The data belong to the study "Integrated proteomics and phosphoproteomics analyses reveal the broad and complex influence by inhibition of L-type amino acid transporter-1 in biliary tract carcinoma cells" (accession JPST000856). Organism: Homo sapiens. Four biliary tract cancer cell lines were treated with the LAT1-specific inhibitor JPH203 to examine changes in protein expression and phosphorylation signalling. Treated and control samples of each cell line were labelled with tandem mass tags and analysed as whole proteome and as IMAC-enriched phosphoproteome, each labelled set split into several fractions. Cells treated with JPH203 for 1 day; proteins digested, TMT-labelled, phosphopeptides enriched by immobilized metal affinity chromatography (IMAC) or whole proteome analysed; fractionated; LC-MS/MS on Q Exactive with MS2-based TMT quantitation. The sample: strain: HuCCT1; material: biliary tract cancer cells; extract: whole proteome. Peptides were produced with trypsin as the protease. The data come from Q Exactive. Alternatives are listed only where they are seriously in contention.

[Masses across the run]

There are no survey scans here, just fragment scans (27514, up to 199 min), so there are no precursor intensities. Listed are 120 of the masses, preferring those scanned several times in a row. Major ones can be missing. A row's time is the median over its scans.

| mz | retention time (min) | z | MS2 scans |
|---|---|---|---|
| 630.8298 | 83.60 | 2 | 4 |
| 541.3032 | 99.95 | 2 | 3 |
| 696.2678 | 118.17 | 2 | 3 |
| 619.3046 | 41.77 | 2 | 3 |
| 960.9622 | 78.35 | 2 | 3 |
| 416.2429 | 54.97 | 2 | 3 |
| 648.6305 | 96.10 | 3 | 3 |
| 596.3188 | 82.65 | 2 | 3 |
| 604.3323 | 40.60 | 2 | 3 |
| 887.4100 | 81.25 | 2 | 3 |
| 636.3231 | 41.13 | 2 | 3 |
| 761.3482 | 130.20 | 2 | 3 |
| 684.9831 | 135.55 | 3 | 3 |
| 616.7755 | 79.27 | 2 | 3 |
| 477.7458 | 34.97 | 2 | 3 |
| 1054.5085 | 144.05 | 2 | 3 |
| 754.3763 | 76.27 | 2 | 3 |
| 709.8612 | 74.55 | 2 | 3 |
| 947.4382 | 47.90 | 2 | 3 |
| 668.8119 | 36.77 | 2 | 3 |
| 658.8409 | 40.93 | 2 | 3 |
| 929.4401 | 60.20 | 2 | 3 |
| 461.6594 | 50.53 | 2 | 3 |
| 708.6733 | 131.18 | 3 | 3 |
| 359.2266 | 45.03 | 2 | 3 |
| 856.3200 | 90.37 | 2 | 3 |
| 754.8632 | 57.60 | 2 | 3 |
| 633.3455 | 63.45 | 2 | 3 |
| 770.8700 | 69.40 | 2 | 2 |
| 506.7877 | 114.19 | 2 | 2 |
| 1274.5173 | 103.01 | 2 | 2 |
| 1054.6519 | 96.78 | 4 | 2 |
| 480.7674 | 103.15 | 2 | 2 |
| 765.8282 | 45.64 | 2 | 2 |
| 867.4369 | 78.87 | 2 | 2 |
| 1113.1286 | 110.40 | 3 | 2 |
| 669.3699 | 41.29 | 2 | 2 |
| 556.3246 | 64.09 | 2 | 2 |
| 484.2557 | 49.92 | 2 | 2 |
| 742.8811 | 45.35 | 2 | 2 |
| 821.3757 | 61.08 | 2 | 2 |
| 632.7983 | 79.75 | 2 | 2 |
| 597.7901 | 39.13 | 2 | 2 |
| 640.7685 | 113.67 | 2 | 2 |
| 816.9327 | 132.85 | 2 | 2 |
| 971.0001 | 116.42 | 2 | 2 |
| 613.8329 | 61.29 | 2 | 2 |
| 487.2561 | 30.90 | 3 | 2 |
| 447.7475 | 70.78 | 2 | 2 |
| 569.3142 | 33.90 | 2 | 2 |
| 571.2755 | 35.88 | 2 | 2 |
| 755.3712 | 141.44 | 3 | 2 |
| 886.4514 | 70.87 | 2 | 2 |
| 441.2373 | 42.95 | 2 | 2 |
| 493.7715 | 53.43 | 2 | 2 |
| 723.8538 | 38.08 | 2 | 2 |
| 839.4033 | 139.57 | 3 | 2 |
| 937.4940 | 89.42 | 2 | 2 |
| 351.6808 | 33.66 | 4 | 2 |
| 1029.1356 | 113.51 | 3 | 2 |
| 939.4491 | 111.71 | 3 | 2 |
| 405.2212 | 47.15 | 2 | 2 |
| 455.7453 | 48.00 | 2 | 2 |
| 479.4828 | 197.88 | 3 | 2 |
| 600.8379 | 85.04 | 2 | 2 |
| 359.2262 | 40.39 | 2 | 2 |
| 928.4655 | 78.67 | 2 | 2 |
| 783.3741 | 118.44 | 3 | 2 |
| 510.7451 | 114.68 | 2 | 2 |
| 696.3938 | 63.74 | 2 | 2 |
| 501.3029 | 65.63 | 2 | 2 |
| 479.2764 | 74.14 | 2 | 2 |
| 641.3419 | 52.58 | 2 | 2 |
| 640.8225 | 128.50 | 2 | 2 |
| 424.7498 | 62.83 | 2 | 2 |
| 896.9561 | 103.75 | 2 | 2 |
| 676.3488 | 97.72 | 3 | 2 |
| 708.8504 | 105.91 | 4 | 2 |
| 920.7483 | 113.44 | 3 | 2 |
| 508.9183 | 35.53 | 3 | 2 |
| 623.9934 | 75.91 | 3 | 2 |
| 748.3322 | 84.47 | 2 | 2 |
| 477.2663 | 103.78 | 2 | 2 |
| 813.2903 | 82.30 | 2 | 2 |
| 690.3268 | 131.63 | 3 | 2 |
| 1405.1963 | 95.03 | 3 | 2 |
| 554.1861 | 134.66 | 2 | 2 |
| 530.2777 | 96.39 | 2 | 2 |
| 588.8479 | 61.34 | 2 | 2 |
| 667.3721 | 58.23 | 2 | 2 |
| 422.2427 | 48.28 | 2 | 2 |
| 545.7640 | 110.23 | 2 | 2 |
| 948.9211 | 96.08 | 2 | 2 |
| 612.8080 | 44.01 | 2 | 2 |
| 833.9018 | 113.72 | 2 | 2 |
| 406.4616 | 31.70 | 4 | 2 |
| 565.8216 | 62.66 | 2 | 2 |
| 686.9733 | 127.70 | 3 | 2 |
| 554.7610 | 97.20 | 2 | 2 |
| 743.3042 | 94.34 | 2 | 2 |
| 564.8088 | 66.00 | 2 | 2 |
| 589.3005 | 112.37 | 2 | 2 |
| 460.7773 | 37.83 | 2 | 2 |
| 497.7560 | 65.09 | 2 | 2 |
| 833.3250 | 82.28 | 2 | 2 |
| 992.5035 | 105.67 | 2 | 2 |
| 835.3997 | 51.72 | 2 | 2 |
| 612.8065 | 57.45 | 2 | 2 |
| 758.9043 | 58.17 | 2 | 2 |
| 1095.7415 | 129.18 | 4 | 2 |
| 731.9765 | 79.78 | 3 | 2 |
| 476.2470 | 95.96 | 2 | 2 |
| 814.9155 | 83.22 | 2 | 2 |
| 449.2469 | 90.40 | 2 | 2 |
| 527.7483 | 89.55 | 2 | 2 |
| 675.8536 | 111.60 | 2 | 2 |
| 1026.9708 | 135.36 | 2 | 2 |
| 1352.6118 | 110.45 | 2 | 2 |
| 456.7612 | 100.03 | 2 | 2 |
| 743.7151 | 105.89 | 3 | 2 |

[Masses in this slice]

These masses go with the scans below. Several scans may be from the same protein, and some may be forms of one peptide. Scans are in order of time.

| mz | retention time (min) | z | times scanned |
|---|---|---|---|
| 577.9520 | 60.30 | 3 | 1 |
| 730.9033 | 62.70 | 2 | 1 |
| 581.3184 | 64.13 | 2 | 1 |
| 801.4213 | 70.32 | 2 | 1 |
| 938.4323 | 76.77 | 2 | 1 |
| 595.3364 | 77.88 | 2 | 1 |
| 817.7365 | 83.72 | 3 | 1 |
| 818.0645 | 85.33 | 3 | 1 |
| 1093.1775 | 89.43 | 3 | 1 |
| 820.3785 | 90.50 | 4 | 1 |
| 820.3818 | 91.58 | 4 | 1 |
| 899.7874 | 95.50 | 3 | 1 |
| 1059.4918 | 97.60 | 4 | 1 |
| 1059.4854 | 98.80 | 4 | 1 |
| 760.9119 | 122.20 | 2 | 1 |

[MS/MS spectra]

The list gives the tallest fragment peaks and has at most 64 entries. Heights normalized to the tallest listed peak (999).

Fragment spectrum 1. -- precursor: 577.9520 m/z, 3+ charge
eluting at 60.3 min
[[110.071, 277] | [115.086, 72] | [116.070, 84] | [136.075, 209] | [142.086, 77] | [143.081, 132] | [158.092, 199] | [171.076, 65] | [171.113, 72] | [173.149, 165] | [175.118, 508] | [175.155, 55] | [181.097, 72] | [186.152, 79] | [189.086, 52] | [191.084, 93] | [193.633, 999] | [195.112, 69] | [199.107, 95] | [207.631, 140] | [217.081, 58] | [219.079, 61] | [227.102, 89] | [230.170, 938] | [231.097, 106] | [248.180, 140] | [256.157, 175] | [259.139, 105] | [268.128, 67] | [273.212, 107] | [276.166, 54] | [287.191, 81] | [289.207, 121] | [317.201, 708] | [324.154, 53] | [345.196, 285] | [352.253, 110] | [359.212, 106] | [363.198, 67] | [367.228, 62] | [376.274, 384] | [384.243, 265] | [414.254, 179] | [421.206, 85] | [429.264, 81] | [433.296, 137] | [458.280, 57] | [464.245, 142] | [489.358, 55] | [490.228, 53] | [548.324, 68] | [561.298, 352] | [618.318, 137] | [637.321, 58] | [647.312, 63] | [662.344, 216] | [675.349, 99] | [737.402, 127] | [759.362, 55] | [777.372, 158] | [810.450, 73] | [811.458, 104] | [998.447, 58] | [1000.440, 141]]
What each peak is: y1-NH3+ at 158.092, y1+ at 175.118, intact tag at 230.170, y2-NH3+ at 259.139, y2+ at 276.166, a1+ at 289.207, b1+ at 317.201, int PPE at 324.154, y3+ at 363.198, b2+ at 414.254, int PPPE at 421.206, y4+ at 464.245, y5+ at 561.298, y6+ at 662.344, b5+ at 737.402, y7-H2O+ at 759.362, y7+ at 777.372
Best match: (tmt)-SPPPESMDTPTSTR - 0.99

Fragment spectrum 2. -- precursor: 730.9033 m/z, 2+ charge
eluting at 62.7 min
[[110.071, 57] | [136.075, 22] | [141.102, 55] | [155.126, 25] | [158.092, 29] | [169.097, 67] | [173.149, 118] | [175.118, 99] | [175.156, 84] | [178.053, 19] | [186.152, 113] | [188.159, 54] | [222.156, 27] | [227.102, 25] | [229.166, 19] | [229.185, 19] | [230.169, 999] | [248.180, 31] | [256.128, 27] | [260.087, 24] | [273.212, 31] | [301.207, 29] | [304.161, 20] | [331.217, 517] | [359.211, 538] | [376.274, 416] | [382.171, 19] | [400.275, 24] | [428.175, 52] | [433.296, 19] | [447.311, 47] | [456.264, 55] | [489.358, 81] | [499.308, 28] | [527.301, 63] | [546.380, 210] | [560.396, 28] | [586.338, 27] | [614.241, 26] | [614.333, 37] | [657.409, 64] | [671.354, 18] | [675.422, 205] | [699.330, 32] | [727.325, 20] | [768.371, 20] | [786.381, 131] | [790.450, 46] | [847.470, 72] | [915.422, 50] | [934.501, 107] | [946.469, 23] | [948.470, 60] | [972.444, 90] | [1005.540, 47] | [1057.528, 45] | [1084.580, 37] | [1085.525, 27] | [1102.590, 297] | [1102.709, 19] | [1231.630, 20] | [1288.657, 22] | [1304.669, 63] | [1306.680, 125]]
What each peak is: int PA-CO at 141.102, int PA at 169.097, intact tag at 230.169, int PAS at 256.128, int SGD at 260.087, a1+ at 331.217, b1+ at 359.211, y1+ at 376.274, int PASGD at 428.175, b2+ at 456.264, y2+ at 489.358, a3+ at 499.308, b3+ at 527.301, y3+ at 546.380, a4+ at 586.338, b4+ at 614.333, y4-H2O+ at 657.409, b5+ at 671.354, y4+ at 675.422, b6-H2O+ at 768.371, b6+ at 786.381, y5+ at 790.450, y6+ at 847.470, b7+ at 915.422, y7+ at 934.501, b8+ at 972.444, y8+ at 1005.540, a9+ at 1057.528, y9-H2O+ at 1084.580, b9+ at 1085.525, y9+ at 1102.590
Best match: (tmt)-EPASGDEGIK(tmt) - 0.99

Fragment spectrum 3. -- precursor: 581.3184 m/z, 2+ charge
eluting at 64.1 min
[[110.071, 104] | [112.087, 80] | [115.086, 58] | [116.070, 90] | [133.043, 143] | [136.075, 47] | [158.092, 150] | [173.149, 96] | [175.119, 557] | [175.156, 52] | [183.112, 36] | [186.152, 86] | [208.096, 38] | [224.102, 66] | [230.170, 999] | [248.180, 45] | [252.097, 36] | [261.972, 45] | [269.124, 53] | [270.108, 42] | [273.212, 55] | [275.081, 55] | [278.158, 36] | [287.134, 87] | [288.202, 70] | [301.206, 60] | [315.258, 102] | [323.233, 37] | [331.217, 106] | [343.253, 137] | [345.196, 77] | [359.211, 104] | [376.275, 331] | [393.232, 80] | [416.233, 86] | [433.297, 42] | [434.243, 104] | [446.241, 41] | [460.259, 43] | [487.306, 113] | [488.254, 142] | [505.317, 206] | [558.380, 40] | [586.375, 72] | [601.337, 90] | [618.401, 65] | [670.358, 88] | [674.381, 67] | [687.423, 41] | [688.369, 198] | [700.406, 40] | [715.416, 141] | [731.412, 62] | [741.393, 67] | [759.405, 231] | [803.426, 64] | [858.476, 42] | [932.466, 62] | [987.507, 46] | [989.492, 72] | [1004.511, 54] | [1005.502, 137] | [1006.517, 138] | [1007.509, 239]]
What each peak is: R-NH3 immonium at 112.087, y1-NH3+ at 158.092, y1+ at 175.119, intact tag at 230.170, y2-NH3+ at 287.134, a1+ at 331.217, b1+ at 359.211, a2+ at 460.259, b2+ at 488.254, b3+ at 601.337, b4-H2O+ at 670.358, y6+ at 674.381, b4+ at 688.369, a5+ at 731.412, b5-H2O+ at 741.393, b5+ at 759.405, y7+ at 803.426, b6+ at 858.476
Best match: (tmt)-EELSAVER - 0.99

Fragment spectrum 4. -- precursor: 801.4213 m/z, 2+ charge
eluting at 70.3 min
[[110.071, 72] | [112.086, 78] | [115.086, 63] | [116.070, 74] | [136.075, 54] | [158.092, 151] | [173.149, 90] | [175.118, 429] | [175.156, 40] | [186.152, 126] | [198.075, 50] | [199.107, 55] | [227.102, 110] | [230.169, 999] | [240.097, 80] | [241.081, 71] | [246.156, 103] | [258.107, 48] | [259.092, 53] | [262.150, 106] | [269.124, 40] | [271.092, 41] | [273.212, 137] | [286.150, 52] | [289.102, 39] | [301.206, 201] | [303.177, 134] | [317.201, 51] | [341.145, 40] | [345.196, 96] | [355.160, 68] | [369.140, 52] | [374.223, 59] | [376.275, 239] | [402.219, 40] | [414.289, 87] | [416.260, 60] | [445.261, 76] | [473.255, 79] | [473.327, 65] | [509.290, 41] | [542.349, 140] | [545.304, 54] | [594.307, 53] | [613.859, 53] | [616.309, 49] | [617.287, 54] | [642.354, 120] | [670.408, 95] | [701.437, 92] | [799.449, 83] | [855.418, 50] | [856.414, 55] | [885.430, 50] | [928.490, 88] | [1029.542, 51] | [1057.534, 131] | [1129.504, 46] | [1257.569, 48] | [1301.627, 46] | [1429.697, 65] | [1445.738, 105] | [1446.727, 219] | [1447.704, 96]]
What each peak is: R-NH3 immonium at 112.086, y1-NH3+ at 158.092, y1+ at 175.118, intact tag at 230.169, a1+ at 273.212, y2-NH3+ at 286.150, b1+ at 301.206, y2+ at 303.177, b2+ at 414.289, b3+ at 542.349, y4+ at 545.304, b4+ at 670.408, b5+ at 799.449, b6+ at 928.490, a7+ at 1029.542, b7+ at 1057.534, y10+ at 1301.627
Best match: (tmt)-ALQQEQ(deam)EIEQR - 0.99

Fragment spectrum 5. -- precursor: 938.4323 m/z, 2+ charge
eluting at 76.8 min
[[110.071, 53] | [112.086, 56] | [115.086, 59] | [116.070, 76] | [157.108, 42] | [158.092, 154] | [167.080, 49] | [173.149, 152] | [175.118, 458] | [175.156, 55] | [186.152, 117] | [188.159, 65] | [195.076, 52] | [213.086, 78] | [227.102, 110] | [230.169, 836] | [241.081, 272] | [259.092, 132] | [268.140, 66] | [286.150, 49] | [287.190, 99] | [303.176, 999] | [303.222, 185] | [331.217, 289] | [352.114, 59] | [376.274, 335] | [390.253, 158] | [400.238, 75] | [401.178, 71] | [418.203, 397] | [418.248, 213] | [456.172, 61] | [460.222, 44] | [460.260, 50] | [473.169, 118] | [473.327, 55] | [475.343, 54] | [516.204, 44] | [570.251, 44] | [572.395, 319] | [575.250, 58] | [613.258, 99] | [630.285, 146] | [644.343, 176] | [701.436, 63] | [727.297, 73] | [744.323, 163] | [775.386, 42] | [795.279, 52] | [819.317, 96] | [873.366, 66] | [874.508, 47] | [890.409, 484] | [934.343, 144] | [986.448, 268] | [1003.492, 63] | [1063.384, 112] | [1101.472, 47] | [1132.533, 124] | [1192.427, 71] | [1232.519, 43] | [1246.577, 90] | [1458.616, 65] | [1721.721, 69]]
What each peak is: R-NH3 immonium at 112.086, y1-H2O+ at 157.108, y1-NH3+ at 158.092, y1+ at 175.118, int PD at 213.086, int PE at 227.102, intact tag at 230.169, y3-NH3+ at 286.150, y3+ at 303.176, a1+ at 303.222, b1+ at 331.217, a2+ at 390.253, b2-H2O+ at 400.238, y4-NH3+ at 401.178, y4+ at 418.203, b2+ at 418.248, int Q(deam)NPD at 456.172, int PEMD at 473.169, y5-NH3+ at 516.204, y6-NH3+ at 613.258, y6+ at 630.285, b4+ at 644.343, y7-NH3+ at 727.297, y7+ at 744.323, b5+ at 775.386, y8+ at 873.366, b6+ at 890.409, y9+ at 986.448, b7+ at 1003.492, y10+ at 1101.472, b8+ at 1132.533, y11+ at 1232.519, b9+ at 1246.577, y13+ at 1458.616
Best match: (tmt)-TSPEMDIQ(deam)NPDDGAR - 0.99

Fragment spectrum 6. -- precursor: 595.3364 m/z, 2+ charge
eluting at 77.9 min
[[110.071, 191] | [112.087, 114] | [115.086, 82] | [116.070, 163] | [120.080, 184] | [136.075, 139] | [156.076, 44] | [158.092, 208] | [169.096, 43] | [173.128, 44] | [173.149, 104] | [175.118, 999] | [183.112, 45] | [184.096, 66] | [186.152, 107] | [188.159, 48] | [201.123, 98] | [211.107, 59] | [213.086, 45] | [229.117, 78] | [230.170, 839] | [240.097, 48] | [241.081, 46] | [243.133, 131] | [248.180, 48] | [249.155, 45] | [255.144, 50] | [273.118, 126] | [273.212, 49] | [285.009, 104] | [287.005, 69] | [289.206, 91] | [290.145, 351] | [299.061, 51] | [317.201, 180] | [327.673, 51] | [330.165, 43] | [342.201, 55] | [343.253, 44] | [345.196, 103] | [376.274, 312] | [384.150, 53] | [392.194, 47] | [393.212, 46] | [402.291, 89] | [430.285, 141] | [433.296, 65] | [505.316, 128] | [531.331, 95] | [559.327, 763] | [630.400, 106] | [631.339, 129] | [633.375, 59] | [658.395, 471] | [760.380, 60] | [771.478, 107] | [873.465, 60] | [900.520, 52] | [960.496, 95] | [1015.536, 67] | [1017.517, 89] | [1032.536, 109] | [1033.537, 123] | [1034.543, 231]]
What each peak is: R-NH3 immonium at 112.087, y1-NH3+ at 158.092, y1+ at 175.118, int EV-CO at 201.123, int EV-H2O at 211.107, int EV at 229.117, intact tag at 230.170, int IE at 243.133, y2-NH3+ at 273.118, a1+ at 289.206, y2+ at 290.145, b1+ at 317.201, int IEV at 342.201, a2+ at 402.291, b2+ at 430.285, a3+ at 531.331, b3+ at 559.327, a4+ at 630.400, y5+ at 631.339, b4+ at 658.395, y6+ at 760.380, b5+ at 771.478, y7+ at 873.465, b6+ at 900.520
Best match: (tmt)-SIEVIEN(deam)R - 0.99

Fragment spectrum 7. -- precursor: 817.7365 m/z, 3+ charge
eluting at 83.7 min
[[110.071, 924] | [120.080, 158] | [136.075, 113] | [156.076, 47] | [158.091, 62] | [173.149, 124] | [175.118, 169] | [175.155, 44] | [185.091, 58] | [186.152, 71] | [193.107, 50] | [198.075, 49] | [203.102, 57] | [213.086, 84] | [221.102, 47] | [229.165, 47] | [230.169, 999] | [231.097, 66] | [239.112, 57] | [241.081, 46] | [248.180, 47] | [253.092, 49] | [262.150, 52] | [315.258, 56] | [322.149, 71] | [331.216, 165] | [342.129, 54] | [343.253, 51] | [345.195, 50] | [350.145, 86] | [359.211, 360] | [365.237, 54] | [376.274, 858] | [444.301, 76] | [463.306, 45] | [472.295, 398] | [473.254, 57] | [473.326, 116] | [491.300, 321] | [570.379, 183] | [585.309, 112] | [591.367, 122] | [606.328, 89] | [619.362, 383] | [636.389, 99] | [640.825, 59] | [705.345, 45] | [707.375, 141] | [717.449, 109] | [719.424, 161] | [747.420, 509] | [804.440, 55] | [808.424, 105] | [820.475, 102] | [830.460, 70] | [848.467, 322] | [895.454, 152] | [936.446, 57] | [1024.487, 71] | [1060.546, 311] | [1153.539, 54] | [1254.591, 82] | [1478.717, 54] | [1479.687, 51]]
What each peak is: H immonium at 110.071, F immonium at 120.080, int PD-CO at 185.091, int TT at 203.102, int PD at 213.086, int HT-H2O at 221.102, intact tag at 230.169, int TE at 231.097, int HT at 239.112, int DH at 253.092, a1+ at 331.216, int PDH at 350.145, b1+ at 359.211, y1+ at 376.274, a2+ at 444.301, b2+ at 472.295, y2+ at 491.300, a3+ at 591.367, y3+ at 606.328, b3+ at 619.362, b9-H2O++ at 640.825, b10-H2O++ at 705.345, y4+ at 707.375, a4+ at 719.424, b4+ at 747.420, y5+ at 808.424, a5+ at 820.475, b5-H2O+ at 830.460, b5+ at 848.467, y6+ at 895.454, y7+ at 1024.487, b7+ at 1060.546, y8+ at 1153.539, y9+ at 1254.591
Best match: (tmt)-ELFQTPDHTEESTTDDK(tmt) - 0.99

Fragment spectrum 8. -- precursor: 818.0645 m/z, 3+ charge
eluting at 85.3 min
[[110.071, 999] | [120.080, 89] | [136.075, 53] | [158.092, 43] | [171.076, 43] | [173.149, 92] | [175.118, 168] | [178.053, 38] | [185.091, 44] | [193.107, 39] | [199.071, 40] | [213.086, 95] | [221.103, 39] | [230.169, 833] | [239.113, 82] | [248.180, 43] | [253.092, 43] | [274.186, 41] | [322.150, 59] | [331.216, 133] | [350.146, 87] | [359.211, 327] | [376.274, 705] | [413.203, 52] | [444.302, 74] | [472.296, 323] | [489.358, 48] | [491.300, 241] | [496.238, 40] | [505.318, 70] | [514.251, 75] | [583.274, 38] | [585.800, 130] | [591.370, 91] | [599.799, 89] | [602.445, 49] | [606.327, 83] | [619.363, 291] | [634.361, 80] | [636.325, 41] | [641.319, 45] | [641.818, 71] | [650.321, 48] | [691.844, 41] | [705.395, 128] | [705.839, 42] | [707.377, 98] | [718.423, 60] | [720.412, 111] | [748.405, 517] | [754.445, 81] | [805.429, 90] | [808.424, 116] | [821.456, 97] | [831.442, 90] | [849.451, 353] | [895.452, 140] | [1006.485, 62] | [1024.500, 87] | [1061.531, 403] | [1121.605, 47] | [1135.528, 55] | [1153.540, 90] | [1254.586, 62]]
Against scan 7, this peptide measures about 0.98 Da heavier. The peaks in common include that scan's y2+, y3+, y4+, y5+, y6+, y7+, y8+ and y9+. Shifted by that mass: scan 7's b4+ to 748.405, b5+ to 849.451, b7+ to 1061.531.
What each peak is: H immonium at 110.071, F immonium at 120.080, int PD-CO at 185.091, int PD at 213.086, int HT-H2O at 221.103, intact tag at 230.169, int HT at 239.113, int DH at 253.092, a1+ at 331.216, int PDH at 350.146, b1+ at 359.211, y1+ at 376.274, a2+ at 444.302, b2+ at 472.296, y2+ at 491.300, a3+ at 591.370, b8++ at 599.799, y3+ at 606.327, b3+ at 619.363, b9-H2O++ at 641.319, b9-H2O++ isotope at 641.818, b9++ at 650.321, b10-H2O++ at 705.839, y4+ at 707.377, a4+ at 720.412, b4+ at 748.405, y5+ at 808.424, a5+ at 821.456, b5-H2O+ at 831.442, b5+ at 849.451, y6+ at 895.452, y7-H2O+ at 1006.485, y7+ at 1024.500, b7+ at 1061.531, y8-H2O+ at 1135.528, y8+ at 1153.540, y9+ at 1254.586
Best match: (tmt)-ELFQ(deam)TPDHTEESTTDDK(tmt) - 0.99

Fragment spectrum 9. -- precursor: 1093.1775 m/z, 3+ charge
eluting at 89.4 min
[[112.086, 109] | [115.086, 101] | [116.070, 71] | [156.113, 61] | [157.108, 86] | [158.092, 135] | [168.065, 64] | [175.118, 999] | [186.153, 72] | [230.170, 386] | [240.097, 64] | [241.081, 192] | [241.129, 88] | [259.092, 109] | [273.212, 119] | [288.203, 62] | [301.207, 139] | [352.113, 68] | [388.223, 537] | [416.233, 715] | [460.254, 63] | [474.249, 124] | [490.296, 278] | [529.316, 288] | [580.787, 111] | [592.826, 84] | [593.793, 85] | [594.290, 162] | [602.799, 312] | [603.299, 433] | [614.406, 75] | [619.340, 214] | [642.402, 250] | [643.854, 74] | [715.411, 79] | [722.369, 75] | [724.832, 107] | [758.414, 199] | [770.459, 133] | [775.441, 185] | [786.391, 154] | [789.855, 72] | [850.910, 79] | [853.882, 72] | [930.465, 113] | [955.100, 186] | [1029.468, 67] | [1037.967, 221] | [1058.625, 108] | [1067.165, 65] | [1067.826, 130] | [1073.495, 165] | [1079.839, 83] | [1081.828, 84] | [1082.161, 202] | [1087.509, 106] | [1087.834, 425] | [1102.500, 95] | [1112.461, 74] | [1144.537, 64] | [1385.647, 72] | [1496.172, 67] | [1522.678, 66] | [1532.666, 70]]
What each peak is: R-NH3 immonium at 112.086, y1-H2O+ at 157.108, y1-NH3+ at 158.092, y1+ at 175.118, intact tag at 230.170, int EE-H2O at 241.081, int EE at 259.092, a1+ at 273.212, y2+ at 288.203, b1+ at 301.207, y6++ at 388.223, b2+ at 416.233, y8++ at 474.249, y4+ at 490.296, b3+ at 529.316, b8++ at 592.826, y10-H2O++ at 593.793, y10-NH3++ at 594.290, y10++ at 602.799, y10++ isotope at 603.299, a4+ at 614.406, y5+ at 619.340, b4+ at 642.402, y12++ at 724.832, y6-NH3+ at 758.414, b5+ at 770.459, y6+ at 775.441, b11++ at 786.391, b12++ at 850.910, y14++ at 853.882, y8-NH3+ at 930.465, precursor-NH3+++ at 1087.509
Best match: (tmt)-ADLLQREEEEEEEEDQEGDRETTIR - 0.99

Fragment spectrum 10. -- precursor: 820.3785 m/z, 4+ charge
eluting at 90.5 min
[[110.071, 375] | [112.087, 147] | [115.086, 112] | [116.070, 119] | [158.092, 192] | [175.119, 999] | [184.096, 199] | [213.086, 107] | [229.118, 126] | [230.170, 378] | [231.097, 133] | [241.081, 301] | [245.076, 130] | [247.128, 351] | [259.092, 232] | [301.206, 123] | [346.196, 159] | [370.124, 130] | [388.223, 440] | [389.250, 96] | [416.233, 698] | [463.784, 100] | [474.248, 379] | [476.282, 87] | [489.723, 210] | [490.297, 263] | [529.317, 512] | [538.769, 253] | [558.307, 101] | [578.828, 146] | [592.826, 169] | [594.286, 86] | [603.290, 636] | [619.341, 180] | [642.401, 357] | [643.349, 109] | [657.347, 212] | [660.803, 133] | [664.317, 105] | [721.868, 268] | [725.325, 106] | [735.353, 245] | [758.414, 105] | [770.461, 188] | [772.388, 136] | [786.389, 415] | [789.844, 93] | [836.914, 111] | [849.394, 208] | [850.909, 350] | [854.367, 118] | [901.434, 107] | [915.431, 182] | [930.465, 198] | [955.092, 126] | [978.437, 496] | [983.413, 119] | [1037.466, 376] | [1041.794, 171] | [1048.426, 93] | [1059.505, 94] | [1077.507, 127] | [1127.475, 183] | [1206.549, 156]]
Compared with scan 9, this peptide measures about 0.97 Da heavier. Shared peaks include that scan's b8++, b11++, b12++, y1+, y4+, y5+, y6++ and y8++. Moved by the same mass, divided by the ion's charge: that scan's y10++ to 603.290, y12++ to 725.325, y14++ to 854.367.
What each peak is: R-NH3 immonium at 112.087, y1-NH3+ at 158.092, y1+ at 175.119, int ET-H2O at 213.086, int DL at 229.118, intact tag at 230.170, int ET at 231.097, int EE-H2O at 241.081, int ED at 245.076, int EE at 259.092, b1+ at 301.206, y6++ at 388.223, y3+ at 389.250, b2+ at 416.233, b6++ at 463.784, y8++ at 474.248, y4+ at 490.297, b3+ at 529.317, y9++ at 538.769, b8++ at 592.826, y10-H2O++ at 594.286, y10++ at 603.290, y5+ at 619.341, b4+ at 642.401, b9++ at 657.347, y11++ at 660.803, b10++ at 721.868, y12++ at 725.325, y6-NH3+ at 758.414, b5+ at 770.461, b11++ at 786.389, y13++ at 789.844, b12++ at 850.909, y14++ at 854.367, b13++ at 915.431, y8-NH3+ at 930.465, y23+++ at 955.092, y16++ at 983.413, b15++ at 1037.466, y9-NH3+ at 1059.505
Best match: (tmt)-ADLLQREEEEEEEEDQ(deam)EGDRETTIR - 0.99

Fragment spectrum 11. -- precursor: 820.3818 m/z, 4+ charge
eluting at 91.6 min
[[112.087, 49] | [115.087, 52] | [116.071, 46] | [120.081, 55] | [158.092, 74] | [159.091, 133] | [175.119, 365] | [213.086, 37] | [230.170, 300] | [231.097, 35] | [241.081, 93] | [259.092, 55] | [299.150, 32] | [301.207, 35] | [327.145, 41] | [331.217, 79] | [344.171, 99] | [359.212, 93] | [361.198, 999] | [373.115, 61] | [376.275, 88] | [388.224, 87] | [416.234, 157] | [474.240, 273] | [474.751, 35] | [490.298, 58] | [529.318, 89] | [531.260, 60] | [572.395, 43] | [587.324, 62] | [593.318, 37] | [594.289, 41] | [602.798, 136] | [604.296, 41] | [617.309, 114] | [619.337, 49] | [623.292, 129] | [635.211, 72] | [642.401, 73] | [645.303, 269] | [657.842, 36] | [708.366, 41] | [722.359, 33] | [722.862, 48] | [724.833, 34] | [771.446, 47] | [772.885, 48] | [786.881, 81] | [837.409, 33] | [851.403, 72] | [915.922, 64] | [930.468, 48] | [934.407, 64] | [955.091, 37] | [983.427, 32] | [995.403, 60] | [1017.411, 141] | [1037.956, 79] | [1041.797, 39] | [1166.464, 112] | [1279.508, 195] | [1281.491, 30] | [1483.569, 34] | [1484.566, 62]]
Same precursor as scan 10. A modification may sit on another residue here, which would move the fragments between the two sites. Recurring here: that scan's b2+, b3+, b4+, y1+, y4+, y5+, y6++ and y23+++.
What each peak is: R-NH3 immonium at 112.087, y1-NH3+ at 158.092, y1+ at 175.119, intact tag at 230.170, b1+ at 301.207, y6++ at 388.224, b2+ at 416.234, y4+ at 490.298, b3+ at 529.318, b8++ at 593.318, y10-NH3++ at 594.289, y10++ at 602.798, y5+ at 619.337, b4+ at 642.401, b9++ at 657.842, b10++ at 722.359, b10++ isotope at 722.862, y12++ at 724.833, b5+ at 771.446, b11++ at 786.881, b12++ at 851.403, b13++ at 915.922, y8-NH3+ at 930.468, y23+++ at 955.091, b15++ at 1037.956
Best match: (tmt)-ADLLQ(deam)REEEEEEEEDQEGDRETTIR - 0.99

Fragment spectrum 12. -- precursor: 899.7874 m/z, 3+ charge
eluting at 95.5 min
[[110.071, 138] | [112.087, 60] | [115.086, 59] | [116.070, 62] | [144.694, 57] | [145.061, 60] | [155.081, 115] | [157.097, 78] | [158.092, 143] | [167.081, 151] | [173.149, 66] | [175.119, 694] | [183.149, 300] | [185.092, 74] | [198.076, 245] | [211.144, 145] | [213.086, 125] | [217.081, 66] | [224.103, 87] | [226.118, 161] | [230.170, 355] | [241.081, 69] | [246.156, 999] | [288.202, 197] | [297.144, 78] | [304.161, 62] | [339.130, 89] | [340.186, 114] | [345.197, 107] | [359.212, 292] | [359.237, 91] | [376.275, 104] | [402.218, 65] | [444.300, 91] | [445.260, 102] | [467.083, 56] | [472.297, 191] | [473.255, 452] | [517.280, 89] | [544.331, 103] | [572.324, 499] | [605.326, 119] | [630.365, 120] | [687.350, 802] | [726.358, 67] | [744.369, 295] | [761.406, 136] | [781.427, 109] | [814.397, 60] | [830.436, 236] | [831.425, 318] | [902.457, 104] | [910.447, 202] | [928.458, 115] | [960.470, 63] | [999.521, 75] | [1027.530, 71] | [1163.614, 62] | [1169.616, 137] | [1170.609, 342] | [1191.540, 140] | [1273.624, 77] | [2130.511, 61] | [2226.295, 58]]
What each peak is: R-NH3 immonium at 112.087, int GP at 155.081, int VG at 157.097, y1-NH3+ at 158.092, int PS-H2O at 167.081, y1+ at 175.119, int PI-CO at 183.149, int PS at 185.092, int PI at 211.144, intact tag at 230.170, y2+ at 304.161, int PIE at 340.186, b1+ at 345.197, b2+ at 402.218, a3+ at 445.260, b3+ at 473.255, a4+ at 544.331, b4+ at 572.324, y5+ at 605.326, b5+ at 687.350, b6-H2O+ at 726.358, b6+ at 744.369, y7-NH3+ at 814.397, y7+ at 831.425, b8-H2O+ at 910.447, b8+ at 928.458, y8+ at 960.470, b9+ at 1027.530, y10+ at 1170.609
Best match: (tmt)-DGAVN(deam)GPSVVGDQTPIEPQ(deam)TSIER - 0.90

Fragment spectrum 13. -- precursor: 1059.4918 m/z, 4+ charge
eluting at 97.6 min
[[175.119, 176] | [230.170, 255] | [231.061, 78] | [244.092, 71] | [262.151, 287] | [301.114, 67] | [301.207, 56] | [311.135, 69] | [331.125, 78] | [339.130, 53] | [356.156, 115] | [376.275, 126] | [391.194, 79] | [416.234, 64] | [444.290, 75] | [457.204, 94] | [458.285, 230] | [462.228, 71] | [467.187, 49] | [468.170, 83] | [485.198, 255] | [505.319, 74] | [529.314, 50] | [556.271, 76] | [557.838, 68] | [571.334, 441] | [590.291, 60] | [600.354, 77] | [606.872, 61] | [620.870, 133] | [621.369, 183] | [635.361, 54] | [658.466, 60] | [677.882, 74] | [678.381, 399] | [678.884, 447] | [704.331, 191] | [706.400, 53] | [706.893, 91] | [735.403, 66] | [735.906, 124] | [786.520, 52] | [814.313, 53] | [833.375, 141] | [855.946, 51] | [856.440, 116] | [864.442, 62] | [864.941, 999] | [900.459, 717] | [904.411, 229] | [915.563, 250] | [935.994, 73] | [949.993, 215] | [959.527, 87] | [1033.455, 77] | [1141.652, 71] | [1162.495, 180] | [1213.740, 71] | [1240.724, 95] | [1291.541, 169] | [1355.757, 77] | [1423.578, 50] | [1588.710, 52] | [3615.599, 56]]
What each peak is: y1+ at 175.119, intact tag at 230.170, int NE at 244.092, y2+ at 262.151, int GNE at 301.114, b1+ at 301.207, int SEN at 331.125, int PSGN at 356.156, y3+ at 391.194, b4++ at 458.285, y4+ at 462.228, int PSGNE at 485.198, b6++ at 571.334, y5+ at 590.291, b7++ at 620.870, b7++ isotope at 621.369, b2+ at 658.466, b8++ at 678.381, b8++ isotope at 678.884, y6+ at 704.331, b9++ at 706.893, b10++ at 735.403, b10++ isotope at 735.906, b3+ at 786.520, y7+ at 833.375, b13-H2O++ at 855.946, b13-H2O++ isotope at 856.440, b13++ at 864.941, b14++ at 900.459, y8+ at 904.411, b4+ at 915.563, b15++ at 949.993, y9+ at 1033.455, b6+ at 1141.652, y10+ at 1162.495, b7+ at 1240.724, y11+ at 1291.541, b8+ at 1355.757
Best match: (tmt)-AK(tmt)QEPEVN(deam)GGSGDAVPSGNEVSENMEEEAENQAESR with an M+1 precursor - 0.85

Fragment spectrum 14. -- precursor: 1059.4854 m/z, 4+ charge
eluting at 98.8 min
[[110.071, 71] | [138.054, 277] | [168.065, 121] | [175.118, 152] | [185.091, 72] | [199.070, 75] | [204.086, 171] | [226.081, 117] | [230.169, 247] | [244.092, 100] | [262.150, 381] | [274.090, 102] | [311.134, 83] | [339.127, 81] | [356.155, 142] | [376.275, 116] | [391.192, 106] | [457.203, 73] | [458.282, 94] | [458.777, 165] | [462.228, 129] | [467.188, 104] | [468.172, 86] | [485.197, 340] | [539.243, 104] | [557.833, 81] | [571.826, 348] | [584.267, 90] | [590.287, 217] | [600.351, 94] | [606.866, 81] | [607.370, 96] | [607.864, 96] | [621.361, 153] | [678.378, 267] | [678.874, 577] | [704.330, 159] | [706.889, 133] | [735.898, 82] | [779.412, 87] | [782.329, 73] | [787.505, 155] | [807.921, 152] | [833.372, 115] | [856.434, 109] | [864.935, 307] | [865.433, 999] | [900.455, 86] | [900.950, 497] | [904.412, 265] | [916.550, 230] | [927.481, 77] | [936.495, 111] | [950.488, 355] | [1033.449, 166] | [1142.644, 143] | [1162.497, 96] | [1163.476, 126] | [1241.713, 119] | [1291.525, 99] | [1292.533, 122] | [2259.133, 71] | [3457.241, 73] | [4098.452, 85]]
What each peak is: y1+ at 175.118, int PS at 185.091, int NE-H2O at 226.081, intact tag at 230.169, int NE at 244.092, y2+ at 262.150, int PSGN at 356.155, y3+ at 391.192, b4++ at 458.777, y4+ at 462.228, int PSGNE at 485.197, b6++ at 571.826, int PSGNEV at 584.267, y5+ at 590.287, b7++ at 621.361, b8++ at 678.874, y6+ at 704.330, b10++ at 735.898, b11++ at 779.412, b3+ at 787.505, b12++ at 807.921, y7+ at 833.372, b13-H2O++ at 856.434, b13++ at 865.433, b14++ at 900.950, y8+ at 904.412, b4+ at 916.550, b15++ at 950.488, y9+ at 1033.449, b6+ at 1142.644, y10+ at 1162.497, b7+ at 1241.713, y11+ at 1291.525, y11+ isotope at 1292.533
Best match: (tmt)-AK(tmt)Q(deam)EPEVN(deam)GGSGDAVPSGNEVSENMEEEAENQAESR - 0.98

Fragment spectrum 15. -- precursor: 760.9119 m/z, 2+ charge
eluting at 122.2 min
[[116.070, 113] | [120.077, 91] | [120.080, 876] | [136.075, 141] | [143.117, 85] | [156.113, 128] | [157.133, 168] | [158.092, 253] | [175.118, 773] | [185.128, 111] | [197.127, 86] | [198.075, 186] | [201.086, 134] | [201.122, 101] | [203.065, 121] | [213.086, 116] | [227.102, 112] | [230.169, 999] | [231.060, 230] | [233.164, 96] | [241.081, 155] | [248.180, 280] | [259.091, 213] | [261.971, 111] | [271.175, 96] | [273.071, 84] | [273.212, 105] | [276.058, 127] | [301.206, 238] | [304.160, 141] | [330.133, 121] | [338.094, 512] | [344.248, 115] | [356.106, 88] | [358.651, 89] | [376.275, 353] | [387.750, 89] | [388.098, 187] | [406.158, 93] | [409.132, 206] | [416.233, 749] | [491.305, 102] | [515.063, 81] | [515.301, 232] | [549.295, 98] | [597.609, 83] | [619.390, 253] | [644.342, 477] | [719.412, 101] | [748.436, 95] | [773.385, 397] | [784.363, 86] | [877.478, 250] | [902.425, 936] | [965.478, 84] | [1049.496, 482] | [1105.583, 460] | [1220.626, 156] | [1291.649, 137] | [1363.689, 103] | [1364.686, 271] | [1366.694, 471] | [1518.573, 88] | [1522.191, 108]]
What each peak is: F immonium at 120.080, int LA-CO at 157.133, y1-NH3+ at 158.092, y1+ at 175.118, int LA at 185.128, intact tag at 230.169, int EE-H2O at 241.081, int EE at 259.091, y2-NH3+ at 271.175, a1+ at 273.212, b1+ at 301.206, int EEF at 406.158, b2+ at 416.233, b3+ at 515.301, y5+ at 619.390, b4+ at 644.342, y6+ at 748.436, b5+ at 773.385, y7+ at 877.478, b6+ at 902.425, b7+ at 1049.496, y9+ at 1105.583
Best match: (tmt)-ADVEEEFLALR - 0.99

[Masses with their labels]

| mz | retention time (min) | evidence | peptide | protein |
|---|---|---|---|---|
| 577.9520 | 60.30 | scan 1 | (tmt)-SPPPESMDTPTSTR | MKI67 |
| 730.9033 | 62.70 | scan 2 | (tmt)-EPASGDEGIK(tmt) | MKI67 |
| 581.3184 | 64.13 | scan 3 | (tmt)-EELSAVER | MKI67 |
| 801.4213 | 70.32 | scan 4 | (tmt)-ALQQEQ(deam)EIEQR | GATAD2B (or a close relative) |
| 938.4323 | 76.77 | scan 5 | (tmt)-TSPEMDIQ(deam)NPDDGAR | MKI67 |
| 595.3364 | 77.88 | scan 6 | (tmt)-SIEVIEN(deam)R | NASP |
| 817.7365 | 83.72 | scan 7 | (tmt)-ELFQTPDHTEESTTDDK(tmt) | MKI67 |
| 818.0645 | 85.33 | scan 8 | (tmt)-ELFQ(deam)TPDHTEESTTDDK(tmt) | MKI67 |
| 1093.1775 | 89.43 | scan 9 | (tmt)-ADLLQREEEEEEEEDQEGDRETTIR | PWP2 |
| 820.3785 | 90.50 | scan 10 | (tmt)-ADLLQREEEEEEEEDQ(deam)EGDRETTIR | PWP2 |
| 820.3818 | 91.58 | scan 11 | (tmt)-ADLLQ(deam)REEEEEEEEDQEGDRETTIR | PWP2 |
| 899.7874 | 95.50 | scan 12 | (tmt)-DGAVN(deam)GPSVVGDQTPIEPQ(deam)TSIER | NASP |
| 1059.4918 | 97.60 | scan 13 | (tmt)-AK(tmt)QEPEVN(deam)GGSGDAVPSGNEVSENMEEEAENQAESR with an M+1 precursor | NASP |
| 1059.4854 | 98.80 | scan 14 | (tmt)-AK(tmt)Q(deam)EPEVN(deam)GGSGDAVPSGNEVSENMEEEAENQAESR | NASP |
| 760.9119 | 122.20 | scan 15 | (tmt)-ADVEEEFLALR | MKI67 |

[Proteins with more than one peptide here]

- Scans 1, 2, 3, 5, 7, 8 and 15: 6 peptides of Proliferation marker protein Ki-67 (MKI67, P46013). These scans cover residues 1154-1164, 2081-2097, 2105-2118, 2614-2621, 2635-2644 and 3127-3141 of its 3256 residues.
- Scans 6, 12, 13 and 14: 3 peptides of Nuclear autoantigenic sperm protein (NASP, P49321). These scans cover residues 377-400, 610-617 and 735-770 of its 788 residues.